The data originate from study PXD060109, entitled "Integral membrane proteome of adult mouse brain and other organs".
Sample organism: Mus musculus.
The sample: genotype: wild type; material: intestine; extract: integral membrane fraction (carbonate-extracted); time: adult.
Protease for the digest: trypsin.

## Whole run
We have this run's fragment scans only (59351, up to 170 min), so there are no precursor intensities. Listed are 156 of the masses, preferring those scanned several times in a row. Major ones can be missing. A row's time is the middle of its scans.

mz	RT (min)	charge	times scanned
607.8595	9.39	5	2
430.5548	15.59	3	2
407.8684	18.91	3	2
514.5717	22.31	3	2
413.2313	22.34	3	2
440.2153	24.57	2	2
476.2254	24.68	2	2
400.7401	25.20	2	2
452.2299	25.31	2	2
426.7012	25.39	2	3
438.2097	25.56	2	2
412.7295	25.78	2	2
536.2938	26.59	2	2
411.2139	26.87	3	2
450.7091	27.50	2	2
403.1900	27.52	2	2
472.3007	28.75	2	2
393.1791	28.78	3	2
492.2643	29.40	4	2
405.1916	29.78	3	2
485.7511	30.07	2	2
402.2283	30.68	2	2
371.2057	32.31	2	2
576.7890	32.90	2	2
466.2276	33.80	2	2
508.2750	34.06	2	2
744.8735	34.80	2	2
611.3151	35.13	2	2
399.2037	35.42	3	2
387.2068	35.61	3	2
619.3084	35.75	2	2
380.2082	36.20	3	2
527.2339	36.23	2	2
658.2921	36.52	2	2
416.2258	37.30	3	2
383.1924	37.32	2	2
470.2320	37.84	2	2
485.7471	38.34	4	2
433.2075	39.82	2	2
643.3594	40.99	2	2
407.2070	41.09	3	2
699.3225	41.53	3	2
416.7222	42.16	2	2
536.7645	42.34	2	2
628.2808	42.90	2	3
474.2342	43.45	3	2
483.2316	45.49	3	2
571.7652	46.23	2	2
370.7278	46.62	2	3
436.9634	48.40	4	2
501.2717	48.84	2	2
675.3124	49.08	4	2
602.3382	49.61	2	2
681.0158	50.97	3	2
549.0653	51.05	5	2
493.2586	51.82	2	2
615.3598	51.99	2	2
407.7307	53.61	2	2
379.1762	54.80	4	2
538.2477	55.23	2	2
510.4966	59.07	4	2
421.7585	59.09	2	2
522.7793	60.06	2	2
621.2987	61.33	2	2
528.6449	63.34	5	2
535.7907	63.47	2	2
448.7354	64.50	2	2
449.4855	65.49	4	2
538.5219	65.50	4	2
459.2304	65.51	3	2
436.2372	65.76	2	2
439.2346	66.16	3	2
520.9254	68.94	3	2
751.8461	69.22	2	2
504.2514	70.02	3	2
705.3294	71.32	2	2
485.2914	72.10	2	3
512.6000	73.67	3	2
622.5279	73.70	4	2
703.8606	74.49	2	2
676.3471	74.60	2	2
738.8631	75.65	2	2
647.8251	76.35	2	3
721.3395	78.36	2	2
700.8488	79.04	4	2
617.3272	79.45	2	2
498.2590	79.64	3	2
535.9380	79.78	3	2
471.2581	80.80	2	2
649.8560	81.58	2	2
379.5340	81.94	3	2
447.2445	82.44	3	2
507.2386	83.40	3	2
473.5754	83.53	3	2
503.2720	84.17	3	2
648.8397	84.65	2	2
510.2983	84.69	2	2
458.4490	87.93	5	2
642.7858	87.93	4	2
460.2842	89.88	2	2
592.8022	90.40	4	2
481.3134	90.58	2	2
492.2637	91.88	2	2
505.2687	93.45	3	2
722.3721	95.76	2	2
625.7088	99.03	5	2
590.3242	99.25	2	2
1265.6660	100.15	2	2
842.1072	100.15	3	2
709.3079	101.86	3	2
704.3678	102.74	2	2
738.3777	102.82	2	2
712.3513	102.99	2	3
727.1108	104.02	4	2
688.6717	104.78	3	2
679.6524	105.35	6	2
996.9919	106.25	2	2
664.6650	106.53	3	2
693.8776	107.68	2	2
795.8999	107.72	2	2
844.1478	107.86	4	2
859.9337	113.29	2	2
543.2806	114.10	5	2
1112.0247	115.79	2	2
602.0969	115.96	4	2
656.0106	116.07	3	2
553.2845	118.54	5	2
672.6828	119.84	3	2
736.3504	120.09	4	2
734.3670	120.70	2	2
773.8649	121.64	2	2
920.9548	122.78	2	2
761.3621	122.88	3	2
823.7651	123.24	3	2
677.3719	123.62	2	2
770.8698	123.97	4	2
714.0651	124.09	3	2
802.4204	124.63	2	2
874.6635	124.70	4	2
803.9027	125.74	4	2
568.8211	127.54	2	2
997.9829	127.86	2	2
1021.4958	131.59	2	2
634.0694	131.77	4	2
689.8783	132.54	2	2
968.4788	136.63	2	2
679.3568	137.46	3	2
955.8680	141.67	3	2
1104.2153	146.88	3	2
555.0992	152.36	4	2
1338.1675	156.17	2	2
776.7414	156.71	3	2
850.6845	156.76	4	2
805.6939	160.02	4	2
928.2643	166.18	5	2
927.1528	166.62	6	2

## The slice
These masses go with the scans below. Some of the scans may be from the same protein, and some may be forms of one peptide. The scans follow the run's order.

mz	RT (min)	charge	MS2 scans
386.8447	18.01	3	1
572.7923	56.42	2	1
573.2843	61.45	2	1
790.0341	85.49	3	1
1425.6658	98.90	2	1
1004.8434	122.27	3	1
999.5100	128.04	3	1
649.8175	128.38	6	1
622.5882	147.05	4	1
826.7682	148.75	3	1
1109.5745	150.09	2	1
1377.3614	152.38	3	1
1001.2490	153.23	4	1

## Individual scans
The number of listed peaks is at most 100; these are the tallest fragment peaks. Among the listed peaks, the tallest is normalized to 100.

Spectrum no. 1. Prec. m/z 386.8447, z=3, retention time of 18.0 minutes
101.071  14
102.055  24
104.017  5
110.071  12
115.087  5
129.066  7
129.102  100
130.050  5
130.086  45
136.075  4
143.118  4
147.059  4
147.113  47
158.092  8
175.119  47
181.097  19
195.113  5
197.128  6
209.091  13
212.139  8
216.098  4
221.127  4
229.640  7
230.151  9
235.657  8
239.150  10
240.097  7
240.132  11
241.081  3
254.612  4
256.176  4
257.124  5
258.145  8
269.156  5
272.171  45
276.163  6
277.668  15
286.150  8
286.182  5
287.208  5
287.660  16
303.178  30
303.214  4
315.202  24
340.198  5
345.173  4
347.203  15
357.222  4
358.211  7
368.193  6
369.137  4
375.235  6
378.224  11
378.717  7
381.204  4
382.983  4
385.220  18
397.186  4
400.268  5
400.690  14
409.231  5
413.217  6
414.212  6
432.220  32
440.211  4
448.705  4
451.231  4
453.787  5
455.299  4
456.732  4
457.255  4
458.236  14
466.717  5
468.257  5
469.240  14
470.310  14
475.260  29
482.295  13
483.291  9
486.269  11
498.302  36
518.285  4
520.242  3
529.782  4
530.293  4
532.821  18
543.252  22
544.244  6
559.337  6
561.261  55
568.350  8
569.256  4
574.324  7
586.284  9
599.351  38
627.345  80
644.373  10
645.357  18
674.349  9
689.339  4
ID: EPNEDC[+71.0371]KPR
Match confidence: 40%
Alternatives: anything else 60%
Source protein: Catenin delta-1 (Ctnnd1, P30999), if the peptide is right
Assignments: a1 (102.055) | y1-NH3 (158.092) | y1 (175.119) | b2-H2O (209.091) | y2 (272.171) | y4++ (287.660) | y5++ (345.173) | y3 (400.268) | y6-H2O++ (400.690) | y7++ (466.717) | y5 (689.339)

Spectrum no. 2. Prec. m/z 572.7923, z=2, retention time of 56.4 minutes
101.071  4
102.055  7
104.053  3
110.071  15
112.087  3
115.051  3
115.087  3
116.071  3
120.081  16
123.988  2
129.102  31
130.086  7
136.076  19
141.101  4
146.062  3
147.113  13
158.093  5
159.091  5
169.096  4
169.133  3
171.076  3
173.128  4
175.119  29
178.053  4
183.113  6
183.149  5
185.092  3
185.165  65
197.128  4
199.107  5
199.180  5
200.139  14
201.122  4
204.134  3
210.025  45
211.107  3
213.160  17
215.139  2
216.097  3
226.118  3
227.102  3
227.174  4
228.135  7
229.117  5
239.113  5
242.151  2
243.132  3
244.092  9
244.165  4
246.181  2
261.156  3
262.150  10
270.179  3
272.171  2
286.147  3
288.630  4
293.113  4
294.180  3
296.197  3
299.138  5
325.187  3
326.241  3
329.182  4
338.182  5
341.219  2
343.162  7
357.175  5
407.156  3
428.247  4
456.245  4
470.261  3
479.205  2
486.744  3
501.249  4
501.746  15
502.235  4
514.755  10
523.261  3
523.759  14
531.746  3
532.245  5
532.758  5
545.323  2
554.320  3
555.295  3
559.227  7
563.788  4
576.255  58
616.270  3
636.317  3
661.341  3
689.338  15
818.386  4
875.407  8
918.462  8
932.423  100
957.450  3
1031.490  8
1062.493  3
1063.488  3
ID: LVGGEIPC[+57.0215]SGR
Match confidence: 99%
Alternatives: none in contention
Source protein: Scavenger receptor cysteine-rich type 1 protein M130 (Cd163, Q2VLH6)
Assignments: immonium E (102.055) | immonium R-NH3 (112.087) | int. GG (115.051) | y1-NH3 (158.093) | y1 (175.119) | a2 (185.165) | b2 (213.160) | int. EI-CO (215.139) | int. EI (243.132) | int. GGE (244.092) | b3 (270.179) | y5++ (288.630) | int. VGGE (343.162) | int. GGEI (357.175) | a5 (428.247) | b5 (456.245) | y4 (479.205) | y5-NH3 (559.227) | precursor-H2O++ (563.788) | y5 (576.255) | y6 (689.338) | y7 (818.386) | y8 (875.407) | y9 (932.423) | y10 (1031.490)

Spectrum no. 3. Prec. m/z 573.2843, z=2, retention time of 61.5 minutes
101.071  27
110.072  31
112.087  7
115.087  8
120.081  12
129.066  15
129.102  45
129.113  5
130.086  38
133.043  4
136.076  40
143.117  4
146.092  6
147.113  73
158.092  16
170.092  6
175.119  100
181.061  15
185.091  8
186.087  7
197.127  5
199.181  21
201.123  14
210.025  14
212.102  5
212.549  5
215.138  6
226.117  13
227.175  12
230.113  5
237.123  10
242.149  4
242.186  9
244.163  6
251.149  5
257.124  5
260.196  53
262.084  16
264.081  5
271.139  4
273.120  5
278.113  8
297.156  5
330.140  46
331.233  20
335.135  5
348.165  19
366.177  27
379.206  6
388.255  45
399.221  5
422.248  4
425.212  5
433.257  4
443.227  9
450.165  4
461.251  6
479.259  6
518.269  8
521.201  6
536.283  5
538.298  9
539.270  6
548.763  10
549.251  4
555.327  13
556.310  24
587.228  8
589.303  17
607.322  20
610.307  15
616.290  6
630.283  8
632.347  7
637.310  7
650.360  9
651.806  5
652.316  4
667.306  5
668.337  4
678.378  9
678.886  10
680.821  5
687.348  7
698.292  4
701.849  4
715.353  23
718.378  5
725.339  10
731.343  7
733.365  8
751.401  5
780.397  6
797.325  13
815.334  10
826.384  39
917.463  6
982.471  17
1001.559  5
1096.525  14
ID: EVHLGAC[+47.9847]GALK
Match confidence: 90%
Alternatives: none in contention
Source protein: Catenin delta-1 (Ctnnd1, P30999)
Assignments: immonium H (110.072) | y1-H2O (129.102) | y1-NH3 (130.086) | y1 (147.113) | a2 (201.123) | int. LGA (242.149) | y2-H2O (242.186) | y2 (260.196) | y3 (331.233) | b3-H2O (348.165) | b3 (366.177) | int. HLGA (379.206) | y4 (388.255) | b4-H2O (461.251) | b4 (479.259) | b5-H2O (518.269) | b5 (536.283) | b6-H2O (589.303) | b6 (607.322) | y7 (667.306) | y8 (780.397) | b8-H2O (797.325) | b8 (815.334)

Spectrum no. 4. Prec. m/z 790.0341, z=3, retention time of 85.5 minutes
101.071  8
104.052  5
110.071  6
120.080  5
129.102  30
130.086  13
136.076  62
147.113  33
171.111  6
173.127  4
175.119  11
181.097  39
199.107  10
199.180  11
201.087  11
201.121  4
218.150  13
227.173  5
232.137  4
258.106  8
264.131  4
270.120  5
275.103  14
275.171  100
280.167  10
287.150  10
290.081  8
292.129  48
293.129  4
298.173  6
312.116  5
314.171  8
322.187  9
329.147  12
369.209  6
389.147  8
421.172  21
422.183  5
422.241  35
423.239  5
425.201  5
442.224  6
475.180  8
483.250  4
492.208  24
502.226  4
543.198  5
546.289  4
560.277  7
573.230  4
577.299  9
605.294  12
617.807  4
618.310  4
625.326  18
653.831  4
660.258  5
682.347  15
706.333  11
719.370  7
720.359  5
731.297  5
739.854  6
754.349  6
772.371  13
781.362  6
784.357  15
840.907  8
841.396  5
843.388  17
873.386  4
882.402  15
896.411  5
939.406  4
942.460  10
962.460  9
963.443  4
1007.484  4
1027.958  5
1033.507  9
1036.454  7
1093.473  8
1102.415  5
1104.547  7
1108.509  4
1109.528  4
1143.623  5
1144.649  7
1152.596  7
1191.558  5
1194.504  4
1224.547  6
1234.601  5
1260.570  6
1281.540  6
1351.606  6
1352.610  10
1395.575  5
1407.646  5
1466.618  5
ID: YQEALPTVANSTGPHAASC[+47.9847]FGAK
Match confidence: 90%
Alternatives: none in contention
Source protein: Catenin delta-1 (Ctnnd1, P30999)
Assignments: immonium Q (101.071) | immonium H (110.071) | immonium F (120.080) | y1-H2O (129.102) | y1-NH3 (130.086) | immonium Y (136.076) | y1 (147.113) | int. VA (171.111) | int. PT-H2O (181.097) | int. PT (199.107) | int. EA (201.087) | y2-NH3 (201.121) | y2 (218.150) | int. QE (258.106) | a2 (264.131) | b2-NH3 (275.103) | y3 (275.171) | int. PTV-H2O (280.167) | b2 (292.129) | int. PTV (298.173) | int. EAL (314.171) | int. QEA (329.147) | b3 (421.172) | y4 (422.241) | b4-NH3 (475.180) | b4 (492.208) | y5 (573.230) | a5 (577.299) | b5 (605.294) | y6 (660.258) | y7 (731.297) | precursor-NH3+++ (784.357) | y18-H2O++ (873.386) | y18++ (882.402) | y9 (939.406) | y10 (1036.454) | y11 (1093.473) | y12 (1194.504) | y13 (1281.540) | y14 (1395.575) | y15 (1466.618)

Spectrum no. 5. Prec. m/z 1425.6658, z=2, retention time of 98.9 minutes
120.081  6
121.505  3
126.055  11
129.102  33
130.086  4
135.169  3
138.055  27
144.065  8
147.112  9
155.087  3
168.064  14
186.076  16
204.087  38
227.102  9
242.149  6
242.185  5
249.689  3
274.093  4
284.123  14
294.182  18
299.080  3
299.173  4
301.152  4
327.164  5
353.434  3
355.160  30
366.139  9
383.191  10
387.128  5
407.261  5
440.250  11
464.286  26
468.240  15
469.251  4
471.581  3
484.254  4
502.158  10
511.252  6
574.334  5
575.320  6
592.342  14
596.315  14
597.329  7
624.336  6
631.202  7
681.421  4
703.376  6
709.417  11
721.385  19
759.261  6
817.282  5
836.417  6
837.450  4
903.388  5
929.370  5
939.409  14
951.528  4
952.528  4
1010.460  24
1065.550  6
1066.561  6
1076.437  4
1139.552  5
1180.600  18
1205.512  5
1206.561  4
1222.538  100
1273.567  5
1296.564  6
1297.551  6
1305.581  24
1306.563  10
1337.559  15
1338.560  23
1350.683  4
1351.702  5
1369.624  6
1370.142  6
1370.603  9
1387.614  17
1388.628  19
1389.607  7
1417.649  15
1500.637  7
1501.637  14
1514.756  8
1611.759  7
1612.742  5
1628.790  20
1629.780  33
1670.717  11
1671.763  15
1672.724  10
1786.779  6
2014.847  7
ID: unknown

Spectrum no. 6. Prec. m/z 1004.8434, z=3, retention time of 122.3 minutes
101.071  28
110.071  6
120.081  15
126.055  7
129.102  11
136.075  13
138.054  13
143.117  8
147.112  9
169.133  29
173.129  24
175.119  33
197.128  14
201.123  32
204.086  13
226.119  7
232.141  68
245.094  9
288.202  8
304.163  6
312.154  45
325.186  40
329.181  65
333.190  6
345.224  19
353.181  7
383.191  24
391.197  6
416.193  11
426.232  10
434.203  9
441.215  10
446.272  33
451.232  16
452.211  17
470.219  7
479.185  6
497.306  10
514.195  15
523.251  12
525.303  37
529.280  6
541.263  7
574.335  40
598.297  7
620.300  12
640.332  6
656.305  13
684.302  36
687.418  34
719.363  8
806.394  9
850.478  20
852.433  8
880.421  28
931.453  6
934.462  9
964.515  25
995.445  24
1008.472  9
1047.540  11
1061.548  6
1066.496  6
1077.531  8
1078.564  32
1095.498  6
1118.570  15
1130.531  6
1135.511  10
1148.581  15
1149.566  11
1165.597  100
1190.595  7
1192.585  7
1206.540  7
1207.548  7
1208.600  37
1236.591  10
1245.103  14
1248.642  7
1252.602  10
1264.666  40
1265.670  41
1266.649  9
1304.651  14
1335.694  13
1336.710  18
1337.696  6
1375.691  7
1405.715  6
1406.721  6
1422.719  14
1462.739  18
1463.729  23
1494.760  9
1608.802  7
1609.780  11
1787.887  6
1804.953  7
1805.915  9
ID: TVQPVPM[+15.9949]GPDGLPVDASAVSNNYIQTLGR
Match confidence: 99%
Alternatives: none in contention
Source protein: Catenin delta-1 (Ctnnd1, P30999)
Assignments: immonium Q (101.071) | immonium Y (136.075) | int. PV-CO (169.133) | a2 (173.129) | y1 (175.119) | int. PV (197.128) | b2 (201.123) | int. QP (226.119) | y2 (232.141) | int. PM[+15.9949] (245.094) | b3-NH3 (312.154) | int. VQP (325.186) | b3 (329.181) | y3 (345.224) | int. PDGL (383.191) | int. NYI (391.197) | b4 (426.232) | int. PVPM[+15.9949] (441.215) | y4 (446.272) | int. SNNY (479.185) | a5 (497.306) | int. PM[+15.9949]GPD (514.195) | b5 (525.303) | int. PVDASA (541.263) | y5 (574.335) | y6 (687.418) | y7 (850.478) | y8 (964.515) | y9-NH3 (1061.548) | y9 (1078.564) | y10-NH3 (1148.581) | y10 (1165.597) | b12-H2O (1190.595) | b12 (1208.600) | y11 (1264.666) | y11 isotope (1265.670) | y12 (1335.694) | y13-NH3 (1405.715) | y13-NH3 isotope (1406.721) | y13 (1422.719) | y15 (1608.802) | y17-NH3 (1787.887)

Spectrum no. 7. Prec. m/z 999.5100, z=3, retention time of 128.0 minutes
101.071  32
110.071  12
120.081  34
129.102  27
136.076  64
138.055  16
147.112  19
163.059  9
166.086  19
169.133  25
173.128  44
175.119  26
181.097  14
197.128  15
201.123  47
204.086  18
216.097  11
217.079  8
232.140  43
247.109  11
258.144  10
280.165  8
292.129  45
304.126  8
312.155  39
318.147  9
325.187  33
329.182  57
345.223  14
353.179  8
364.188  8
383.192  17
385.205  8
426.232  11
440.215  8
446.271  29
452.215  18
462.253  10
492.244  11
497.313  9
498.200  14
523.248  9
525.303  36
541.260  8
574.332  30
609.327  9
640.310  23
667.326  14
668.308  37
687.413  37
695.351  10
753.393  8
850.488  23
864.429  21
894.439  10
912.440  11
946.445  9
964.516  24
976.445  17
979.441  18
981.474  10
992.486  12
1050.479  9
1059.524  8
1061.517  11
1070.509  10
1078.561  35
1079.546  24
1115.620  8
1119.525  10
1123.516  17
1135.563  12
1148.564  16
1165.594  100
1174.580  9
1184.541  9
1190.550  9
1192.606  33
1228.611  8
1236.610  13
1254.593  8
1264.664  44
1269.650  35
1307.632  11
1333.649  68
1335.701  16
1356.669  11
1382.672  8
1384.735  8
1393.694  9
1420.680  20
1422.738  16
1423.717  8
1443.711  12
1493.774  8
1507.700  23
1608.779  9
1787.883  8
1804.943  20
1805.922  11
Compared with scan 6, this peptide measures about 16.00 Da lighter. The peaks in common include that scan's y6, y8, y9, y10, y11, y12, y13 and y15. Moved by the same mass: that scan's b12 to 1192.606.
ID: TVQPVPMGPDGLPVDASAVSNNYIQTLGR
Match confidence: 99%
Alternatives: none in contention
Source protein: Catenin delta-1 (Ctnnd1, P30999)
Assignments: immonium Q (101.071) | immonium Y (136.076) | int. PV-CO (169.133) | a2 (173.128) | y1 (175.119) | int. PV (197.128) | b2 (201.123) | y2 (232.140) | int. SAV (258.144) | b3-NH3 (312.155) | int. VQP (325.187) | b3 (329.182) | y3 (345.223) | int. PDGL (383.192) | b4 (426.232) | y4 (446.271) | int. PMGPD (498.200) | b5 (525.303) | int. PVDASA (541.260) | y5 (574.332) | y6 (687.413) | b7 (753.393) | y17-NH3++ (894.439) | y8 (964.516) | b11-H2O (1061.517) | y9 (1078.561) | y10-NH3 (1148.564) | y10 (1165.594) | b12-H2O (1174.580) | b12 (1192.606) | y24++ (1236.610) | y11 (1264.664) | y12 (1335.701) | y13 (1422.738) | y14 (1493.774) | y15 (1608.779) | y17-NH3 (1787.883)
Another precursor seems to contribute: SIYQSSPLFGM[+15.9949]YFSVEK (2+, m/z 999.98): y1 (147.112) | b3 (364.188) | y4 (462.253) | b4 (492.244) | y5 (609.327) | y8 (976.445) | y9 (1123.516) | y11 (1333.649) | y12 (1420.680)

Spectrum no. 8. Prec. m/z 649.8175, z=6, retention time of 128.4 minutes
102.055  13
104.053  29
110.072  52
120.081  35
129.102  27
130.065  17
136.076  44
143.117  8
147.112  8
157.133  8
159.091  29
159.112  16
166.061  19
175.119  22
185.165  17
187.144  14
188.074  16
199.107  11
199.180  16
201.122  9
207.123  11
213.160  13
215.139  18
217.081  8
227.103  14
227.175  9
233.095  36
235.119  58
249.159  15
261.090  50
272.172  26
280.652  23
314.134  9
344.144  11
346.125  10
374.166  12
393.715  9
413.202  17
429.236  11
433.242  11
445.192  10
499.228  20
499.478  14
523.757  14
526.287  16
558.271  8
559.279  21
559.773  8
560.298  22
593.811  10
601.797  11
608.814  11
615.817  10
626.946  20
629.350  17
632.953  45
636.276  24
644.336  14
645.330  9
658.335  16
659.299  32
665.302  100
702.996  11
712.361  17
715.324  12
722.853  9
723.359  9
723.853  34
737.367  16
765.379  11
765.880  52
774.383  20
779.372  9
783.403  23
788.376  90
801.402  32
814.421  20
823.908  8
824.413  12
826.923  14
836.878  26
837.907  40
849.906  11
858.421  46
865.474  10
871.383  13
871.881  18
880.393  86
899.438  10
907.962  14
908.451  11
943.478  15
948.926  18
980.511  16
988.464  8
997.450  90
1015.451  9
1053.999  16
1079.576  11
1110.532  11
ID: MEIVDHALHALTDEVIIPHSGWEREPNEDC[+57.0215]KPR
Match confidence: 99%
Alternatives: none in contention
Source protein: Catenin delta-1 (Ctnnd1, P30999)
Assignments: immonium E (102.055) | immonium M (104.053) | immonium H (110.072) | immonium W (159.091) | y1 (175.119) | int. IV-CO (185.165) | int. LT-CO (187.144) | int. EP-CO (199.107) | int. II-CO (199.180) | int. PH-CO (207.123) | int. IV (213.160) | int. LT (215.139) | int. TD (217.081) | int. EP (227.103) | int. II (227.175) | a2 (233.095) | int. PH (235.119) | b2 (261.090) | y2 (272.172) | y4++ (280.652) | int. DEV (344.144) | int. TDE (346.125) | int. TDEV (445.192) | y8-H2O++ (499.228) | b9++ (523.757) | b10++ (559.279) | y4 (560.298) | b11++ (615.817) | y15+++ (632.953) | y16+++ (665.302) | y17+++ (702.996) | b19+++ (712.361) | y11++ (715.324) | b13++ (723.853) | b14-H2O++ (779.372) | b14++ (788.376) | y13++ (836.878) | b15++ (837.907) | y14-H2O++ (871.383) | y14-NH3++ (871.881) | y14++ (880.393) | y15++ (948.926) | y16++ (997.450) | y8 (1015.451) | y17++ (1053.999) | y18++ (1110.532)

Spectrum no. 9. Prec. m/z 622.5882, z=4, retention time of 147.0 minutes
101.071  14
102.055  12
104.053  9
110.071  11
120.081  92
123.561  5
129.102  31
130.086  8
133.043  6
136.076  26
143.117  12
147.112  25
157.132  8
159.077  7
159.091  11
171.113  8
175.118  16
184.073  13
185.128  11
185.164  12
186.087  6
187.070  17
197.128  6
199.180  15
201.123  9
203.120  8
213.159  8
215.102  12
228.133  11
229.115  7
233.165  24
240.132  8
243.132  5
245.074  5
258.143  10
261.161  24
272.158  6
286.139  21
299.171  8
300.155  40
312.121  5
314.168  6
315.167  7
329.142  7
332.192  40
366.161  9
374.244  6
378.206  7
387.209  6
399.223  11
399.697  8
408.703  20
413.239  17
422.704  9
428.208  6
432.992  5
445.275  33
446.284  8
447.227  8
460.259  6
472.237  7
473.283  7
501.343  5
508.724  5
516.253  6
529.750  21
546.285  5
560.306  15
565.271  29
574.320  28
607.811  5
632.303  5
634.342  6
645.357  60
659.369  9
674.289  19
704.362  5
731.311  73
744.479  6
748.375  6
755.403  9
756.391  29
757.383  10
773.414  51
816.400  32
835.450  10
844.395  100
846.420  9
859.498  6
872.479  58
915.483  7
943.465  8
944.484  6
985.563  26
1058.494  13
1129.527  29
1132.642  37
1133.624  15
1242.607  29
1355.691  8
ID: LREC[+57.0215]DGLVDALIFIVQAEIGQK
Match confidence: 99%
Alternatives: none in contention
Source protein: Catenin delta-1 (Ctnnd1, P30999)
Assignments: immonium Q (101.071) | immonium E (102.055) | immonium F (120.081) | y1-H2O (129.102) | y1-NH3 (130.086) | immonium C(cam) (133.043) | int. GL-CO (143.117) | y1 (147.112) | int. AL-CO (157.132) | int. DA-CO (159.077) | int. GL (171.113) | int. AL (185.128) | int. LV-CO (185.164) | int. GQ (186.087) | int. DA (187.070) | int. LV (213.159) | int. VD (215.102) | int. VQ (228.133) | int. IF-CO (233.165) | int. EI (243.132) | y2-NH3 (258.143) | int. IF (261.161) | int. DGL (286.139) | int. VQA (299.171) | int. DAL (300.155) | int. AEI (314.168) | y3-NH3 (315.167) | b5-NH3++ (329.142) | y3 (332.192) | b6++ (366.161) | int. LIF (374.244) | y7-H2O++ (378.206) | y7++ (387.209) | int. LVDA (399.223) | int. DALI (413.239) | b7++ (422.704) | y4 (445.275) | b8++ (472.237) | b9++ (529.750) | b10++ (565.271) | y5 (574.320) | y6 (645.357) | b5 (674.289) | b6 (731.311) | y7-H2O (755.403) | y7-NH3 (756.391) | y7 (773.414) | a7 (816.400) | b7 (844.395) | y8 (872.479) | b8 (943.465) | y9 (985.563) | b9 (1058.494) | b10 (1129.527) | y10 (1132.642) | b11 (1242.607) | b12 (1355.691)

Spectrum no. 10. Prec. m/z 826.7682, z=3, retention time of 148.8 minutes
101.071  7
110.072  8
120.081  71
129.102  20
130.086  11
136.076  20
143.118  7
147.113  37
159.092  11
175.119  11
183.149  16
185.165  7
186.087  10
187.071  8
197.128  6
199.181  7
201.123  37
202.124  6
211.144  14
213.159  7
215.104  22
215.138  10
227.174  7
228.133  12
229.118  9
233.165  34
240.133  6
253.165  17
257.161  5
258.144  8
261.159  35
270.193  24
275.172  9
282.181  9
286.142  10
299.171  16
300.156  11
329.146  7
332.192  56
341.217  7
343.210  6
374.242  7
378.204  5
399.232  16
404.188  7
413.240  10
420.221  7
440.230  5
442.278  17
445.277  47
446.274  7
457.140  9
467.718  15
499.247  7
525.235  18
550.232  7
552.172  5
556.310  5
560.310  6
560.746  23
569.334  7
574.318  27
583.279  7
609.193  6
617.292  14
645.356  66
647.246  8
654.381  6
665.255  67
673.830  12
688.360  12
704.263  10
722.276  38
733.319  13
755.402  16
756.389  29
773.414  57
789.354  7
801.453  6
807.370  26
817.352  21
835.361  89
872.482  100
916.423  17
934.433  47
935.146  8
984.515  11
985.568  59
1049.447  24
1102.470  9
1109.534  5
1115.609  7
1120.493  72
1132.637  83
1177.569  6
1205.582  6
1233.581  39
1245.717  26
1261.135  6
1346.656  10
Compared with scan 9, the neutral mass is about 9.04 Da lighter. Recurring here: scan 9's y3, y4, y5, y6, y7, y8, y9 and y10. Moved by the same mass, divided by the ion's charge: scan 9's b5 to 665.255, b6 to 722.276, b7 to 835.361, b8 to 934.433, b8++ to 467.718.
ID: LREC[+47.9847]DGLVDALIFIVQAEIGQK
Match confidence: 90%
Alternatives: none in contention
Source protein: Catenin delta-1 (Ctnnd1, P30999)
Assignments: immonium Q (101.071) | immonium F (120.081) | y1-H2O (129.102) | y1-NH3 (130.086) | y1 (147.113) | int. LV-CO (185.165) | int. GQ (186.087) | int. DA (187.071) | int. LI-CO (199.181) | int. LV (213.159) | int. VD (215.104) | int. LI (227.174) | int. VQ (228.133) | int. IF-CO (233.165) | b2-NH3 (253.165) | y2-H2O (257.161) | y2-NH3 (258.144) | int. IF (261.159) | b2 (270.193) | y2 (275.172) | int. DGL (286.142) | int. VQA (299.171) | int. DAL (300.156) | int. QAE (329.146) | y3 (332.192) | int. IVQ (341.217) | int. LIF (374.242) | y7-H2O++ (378.204) | b3 (399.232) | int. DALI (413.240) | y4 (445.277) | b8++ (467.718) | b9++ (525.235) | b4 (550.232) | int. REC[+47.9847]D (552.172) | y5-H2O (556.310) | b10++ (560.746) | y5 (574.318) | b11++ (617.292) | y6 (645.356) | b5-H2O (647.246) | b5 (665.255) | b12++ (673.830) | b6-H2O (704.263) | b6 (722.276) | y7-H2O (755.402) | y7-NH3 (756.389) | y7 (773.414) | a7 (807.370) | b7-H2O (817.352) | b7 (835.361) | y8 (872.482) | b8-H2O (916.423) | b8 (934.433) | y9 (985.568) | b9 (1049.447) | y10-NH3 (1115.609) | b10 (1120.493) | y10 (1132.637) | a11 (1205.582) | b11 (1233.581) | y11 (1245.717) | b12 (1346.656)

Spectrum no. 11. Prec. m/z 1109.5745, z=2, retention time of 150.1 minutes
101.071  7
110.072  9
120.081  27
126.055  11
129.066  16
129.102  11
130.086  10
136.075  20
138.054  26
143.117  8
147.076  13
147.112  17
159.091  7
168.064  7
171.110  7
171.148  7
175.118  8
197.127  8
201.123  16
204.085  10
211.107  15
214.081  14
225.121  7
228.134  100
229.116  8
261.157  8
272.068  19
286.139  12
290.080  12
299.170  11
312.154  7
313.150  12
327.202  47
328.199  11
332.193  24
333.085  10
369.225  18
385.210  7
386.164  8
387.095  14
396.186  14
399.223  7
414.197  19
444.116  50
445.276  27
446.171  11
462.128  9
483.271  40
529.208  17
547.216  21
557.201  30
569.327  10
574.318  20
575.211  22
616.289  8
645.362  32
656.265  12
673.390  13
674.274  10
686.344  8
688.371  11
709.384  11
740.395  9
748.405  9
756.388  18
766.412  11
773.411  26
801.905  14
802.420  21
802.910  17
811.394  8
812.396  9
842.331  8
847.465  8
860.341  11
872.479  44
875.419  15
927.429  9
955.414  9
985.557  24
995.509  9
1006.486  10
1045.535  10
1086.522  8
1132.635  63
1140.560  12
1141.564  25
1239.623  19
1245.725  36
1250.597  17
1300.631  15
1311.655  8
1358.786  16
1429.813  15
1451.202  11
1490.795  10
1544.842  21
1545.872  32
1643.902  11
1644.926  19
Relative to scan 9, the neutral mass is about 269.19 Da lighter. Recurring here: scan 9's y3, y4, y5, y6, y7, y8, y9 and y10. Moved by the same mass: that scan's b6 to 462.128 (b4 here), b7 to 575.211 (b5 here), b8 to 674.274 (b6 here), b10 to 860.341 (b8 here), b12 to 1086.522 (b10 here).
ID: EC[+57.0215]DGLVDALIFIVQAEIGQK
Match confidence: 99%
Alternatives: none in contention
Source protein: Catenin delta-1 (Ctnnd1, P30999)
Assignments: immonium Q (101.071) | immonium F (120.081) | y1-H2O (129.102) | y1-NH3 (130.086) | y1 (147.112) | b2-H2O (272.068) | int. DGL (286.139) | b2 (290.080) | int. VQA (299.170) | y3 (332.193) | int. C[+57.0215]DG (333.085) | int. DGLV (385.210) | b3-H2O (387.095) | int. LVDA (399.223) | b4-H2O (444.116) | y4 (445.276) | int. C[+57.0215]DGL (446.171) | b4 (462.128) | a5 (547.216) | b5-H2O (557.201) | y5 (574.318) | b5 (575.211) | y6 (645.362) | b6-H2O (656.265) | b6 (674.274) | y7-NH3 (756.388) | y7 (773.411) | b8-H2O (842.331) | b8 (860.341) | y8 (872.479) | b9-H2O (955.414) | y9 (985.557) | b10 (1086.522) | y10 (1132.635) | y11 (1245.725) | y12 (1358.786) | y14 (1544.842)
Another precursor seems to contribute: VQVVATEVGGSSLSSTADFHLVLTDVNDNPPR (3+, m/z 1108.90): y1 (175.118) | b2 (228.134) | b3 (327.202) | y3 (369.225) | y10 (1140.560) | y11 (1239.623)

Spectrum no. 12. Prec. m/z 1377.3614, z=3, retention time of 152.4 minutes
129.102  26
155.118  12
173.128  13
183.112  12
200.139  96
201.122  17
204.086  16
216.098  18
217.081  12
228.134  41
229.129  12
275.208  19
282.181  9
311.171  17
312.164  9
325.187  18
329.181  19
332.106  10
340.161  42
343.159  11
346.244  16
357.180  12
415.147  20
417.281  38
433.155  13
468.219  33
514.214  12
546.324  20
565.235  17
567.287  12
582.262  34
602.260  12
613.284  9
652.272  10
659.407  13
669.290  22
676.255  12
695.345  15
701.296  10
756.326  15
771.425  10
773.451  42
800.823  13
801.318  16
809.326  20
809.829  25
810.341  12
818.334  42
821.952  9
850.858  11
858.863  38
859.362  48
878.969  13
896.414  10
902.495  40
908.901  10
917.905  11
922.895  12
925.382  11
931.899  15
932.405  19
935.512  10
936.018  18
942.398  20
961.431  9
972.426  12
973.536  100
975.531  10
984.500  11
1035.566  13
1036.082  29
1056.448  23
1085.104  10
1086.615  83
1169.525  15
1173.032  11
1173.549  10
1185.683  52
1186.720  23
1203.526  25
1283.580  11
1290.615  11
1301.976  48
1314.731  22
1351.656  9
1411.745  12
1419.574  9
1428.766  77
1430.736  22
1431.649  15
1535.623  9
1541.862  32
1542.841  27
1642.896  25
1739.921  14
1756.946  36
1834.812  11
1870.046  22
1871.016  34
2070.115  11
ID: NLPGGQQNSSWNFSEDTVVSILNTINEVIAENLEAAKK
Match confidence: 99%
Alternatives: none in contention
Source protein: Catenin delta-1 (Ctnnd1, P30999)
Assignments: y1-H2O (129.102) | int. TV-CO (173.128) | int. TV-H2O (183.112) | a2 (200.139) | int. TV (201.122) | int. NT (216.098) | int. SE (217.081) | b2 (228.134) | y2 (275.208) | int. LNT-H2O (311.171) | b3 (325.187) | int. LNT (329.181) | int. SED (332.106) | int. PGGQ (340.161) | int. NEV (343.159) | y3 (346.244) | y4 (417.281) | int. SEDT (433.155) | int. PGGQQ (468.219) | y5 (546.324) | b6 (567.287) | int. PGGQQN (582.262) | y6 (659.407) | b7 (695.345) | y14++ (771.425) | y7 (773.451) | y15++ (821.952) | y16++ (878.969) | b9 (896.414) | y8 (902.495) | y17++ (935.512) | y17++ isotope (936.018) | y9 (973.536) | y19++ (1035.566) | y20++ (1085.104) | y10 (1086.615) | b11 (1169.525) | y11 (1185.683) | b12 (1283.580) | y12 (1314.731) | y13-NH3 (1411.745) | y13 (1428.766) | y14 (1541.862) | y15 (1642.896) | y16-NH3 (1739.921) | y16 (1756.946) | y17 (1870.046) | y19 (2070.115)

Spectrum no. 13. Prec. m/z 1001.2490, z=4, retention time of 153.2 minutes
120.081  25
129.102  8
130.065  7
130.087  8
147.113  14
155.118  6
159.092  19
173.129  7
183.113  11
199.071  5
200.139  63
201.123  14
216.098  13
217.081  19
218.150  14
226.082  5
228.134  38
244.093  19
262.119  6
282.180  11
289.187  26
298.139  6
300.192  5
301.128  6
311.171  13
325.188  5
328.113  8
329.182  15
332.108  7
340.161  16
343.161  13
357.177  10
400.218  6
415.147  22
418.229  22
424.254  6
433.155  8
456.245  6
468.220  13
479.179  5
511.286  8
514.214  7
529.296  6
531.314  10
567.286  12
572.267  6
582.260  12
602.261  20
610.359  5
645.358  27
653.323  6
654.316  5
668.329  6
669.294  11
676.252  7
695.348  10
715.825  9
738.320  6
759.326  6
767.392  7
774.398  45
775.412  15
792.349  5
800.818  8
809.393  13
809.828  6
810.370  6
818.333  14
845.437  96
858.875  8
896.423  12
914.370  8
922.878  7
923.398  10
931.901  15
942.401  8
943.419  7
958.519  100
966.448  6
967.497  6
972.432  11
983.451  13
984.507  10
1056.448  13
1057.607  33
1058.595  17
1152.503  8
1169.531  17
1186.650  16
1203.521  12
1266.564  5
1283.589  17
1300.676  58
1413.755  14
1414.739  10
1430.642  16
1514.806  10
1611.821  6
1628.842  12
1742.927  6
Relative to scan 12, this peptide measures about 128.10 Da lighter. Recurring here: that scan's b2, b3, b6, b7, b9, b11 and b12. Moved by the same mass: scan 12's y2 to 147.113 (y1 here), y3 to 218.150 (y2 here), y4 to 289.187 (y3 here), y5 to 418.229 (y4 here), y6 to 531.314 (y5 here).
ID: NLPGGQQNSSWNFSEDTVVSILNTINEVIAENLEAAK
Match confidence: 99%
Alternatives: none in contention
Source protein: Catenin delta-1 (Ctnnd1, P30999)
Assignments: immonium F (120.081) | y1-H2O (129.102) | y1-NH3 (130.087) | y1 (147.113) | immonium W (159.092) | int. SE-H2O (199.071) | a2 (200.139) | y2-NH3 (201.123) | int. NT (216.098) | int. SE (217.081) | y2 (218.150) | int. NE-H2O (226.082) | b2 (228.134) | int. NE (244.093) | int. NF (262.119) | int. TVV-H2O (282.180) | y3 (289.187) | int. TVV (300.192) | int. WN (301.128) | int. LNT-H2O (311.171) | b3 (325.188) | int. LNT (329.182) | int. SED (332.108) | int. PGGQ (340.161) | int. NEV (343.161) | int. INE (357.177) | y4-H2O (400.218) | y4 (418.229) | int. SEDT (433.155) | int. INEV (456.245) | int. PGGQQ (468.220) | int. FSED (479.179) | y10++ (529.296) | y5 (531.314) | b6 (567.286) | int. PGGQQN (582.260) | y6 (645.358) | b7 (695.348) | y7 (774.398) | b8 (809.393) | y8 (845.437) | b9 (896.423) | y9 (958.519) | b10 (983.451) | b11-NH3 (1152.503) | b11 (1169.531) | b12 (1283.589) | y12 (1300.676) | y13 (1413.755) | b13 (1430.642) | y14 (1514.806) | y15-NH3 (1611.821) | y15 (1628.842)

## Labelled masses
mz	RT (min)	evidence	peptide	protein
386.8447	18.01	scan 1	EPNEDC[+71.0371]KPR (only a guess)	Ctnnd1, if the peptide is right
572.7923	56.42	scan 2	LVGGEIPC[+57.0215]SGR	Cd163
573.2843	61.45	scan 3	EVHLGAC[+47.9847]GALK	Ctnnd1
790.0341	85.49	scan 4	YQEALPTVANSTGPHAASC[+47.9847]FGAK	Ctnnd1
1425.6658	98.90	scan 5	unassigned	-
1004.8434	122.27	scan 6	TVQPVPM[+15.9949]GPDGLPVDASAVSNNYIQTLGR	Ctnnd1
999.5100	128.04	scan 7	TVQPVPMGPDGLPVDASAVSNNYIQTLGR	Ctnnd1
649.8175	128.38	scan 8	MEIVDHALHALTDEVIIPHSGWEREPNEDC[+57.0215]KPR	Ctnnd1
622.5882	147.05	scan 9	LREC[+57.0215]DGLVDALIFIVQAEIGQK	Ctnnd1
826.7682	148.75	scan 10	LREC[+47.9847]DGLVDALIFIVQAEIGQK	Ctnnd1
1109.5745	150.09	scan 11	EC[+57.0215]DGLVDALIFIVQAEIGQK	Ctnnd1
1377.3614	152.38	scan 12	NLPGGQQNSSWNFSEDTVVSILNTINEVIAENLEAAKK	Ctnnd1
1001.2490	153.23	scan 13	NLPGGQQNSSWNFSEDTVVSILNTINEVIAENLEAAK	Ctnnd1

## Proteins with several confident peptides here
- Scans 3, 4, 6, 7, 8, 9, 10, 11, 12 and 13: 8 peptides of Catenin delta-1 (Ctnnd1, P30999). These scans cover residues 152-180, 423-433, 487-519, 548-569, 600-622 and 758-795 of its 938 residues. Scan 1 may belong here too.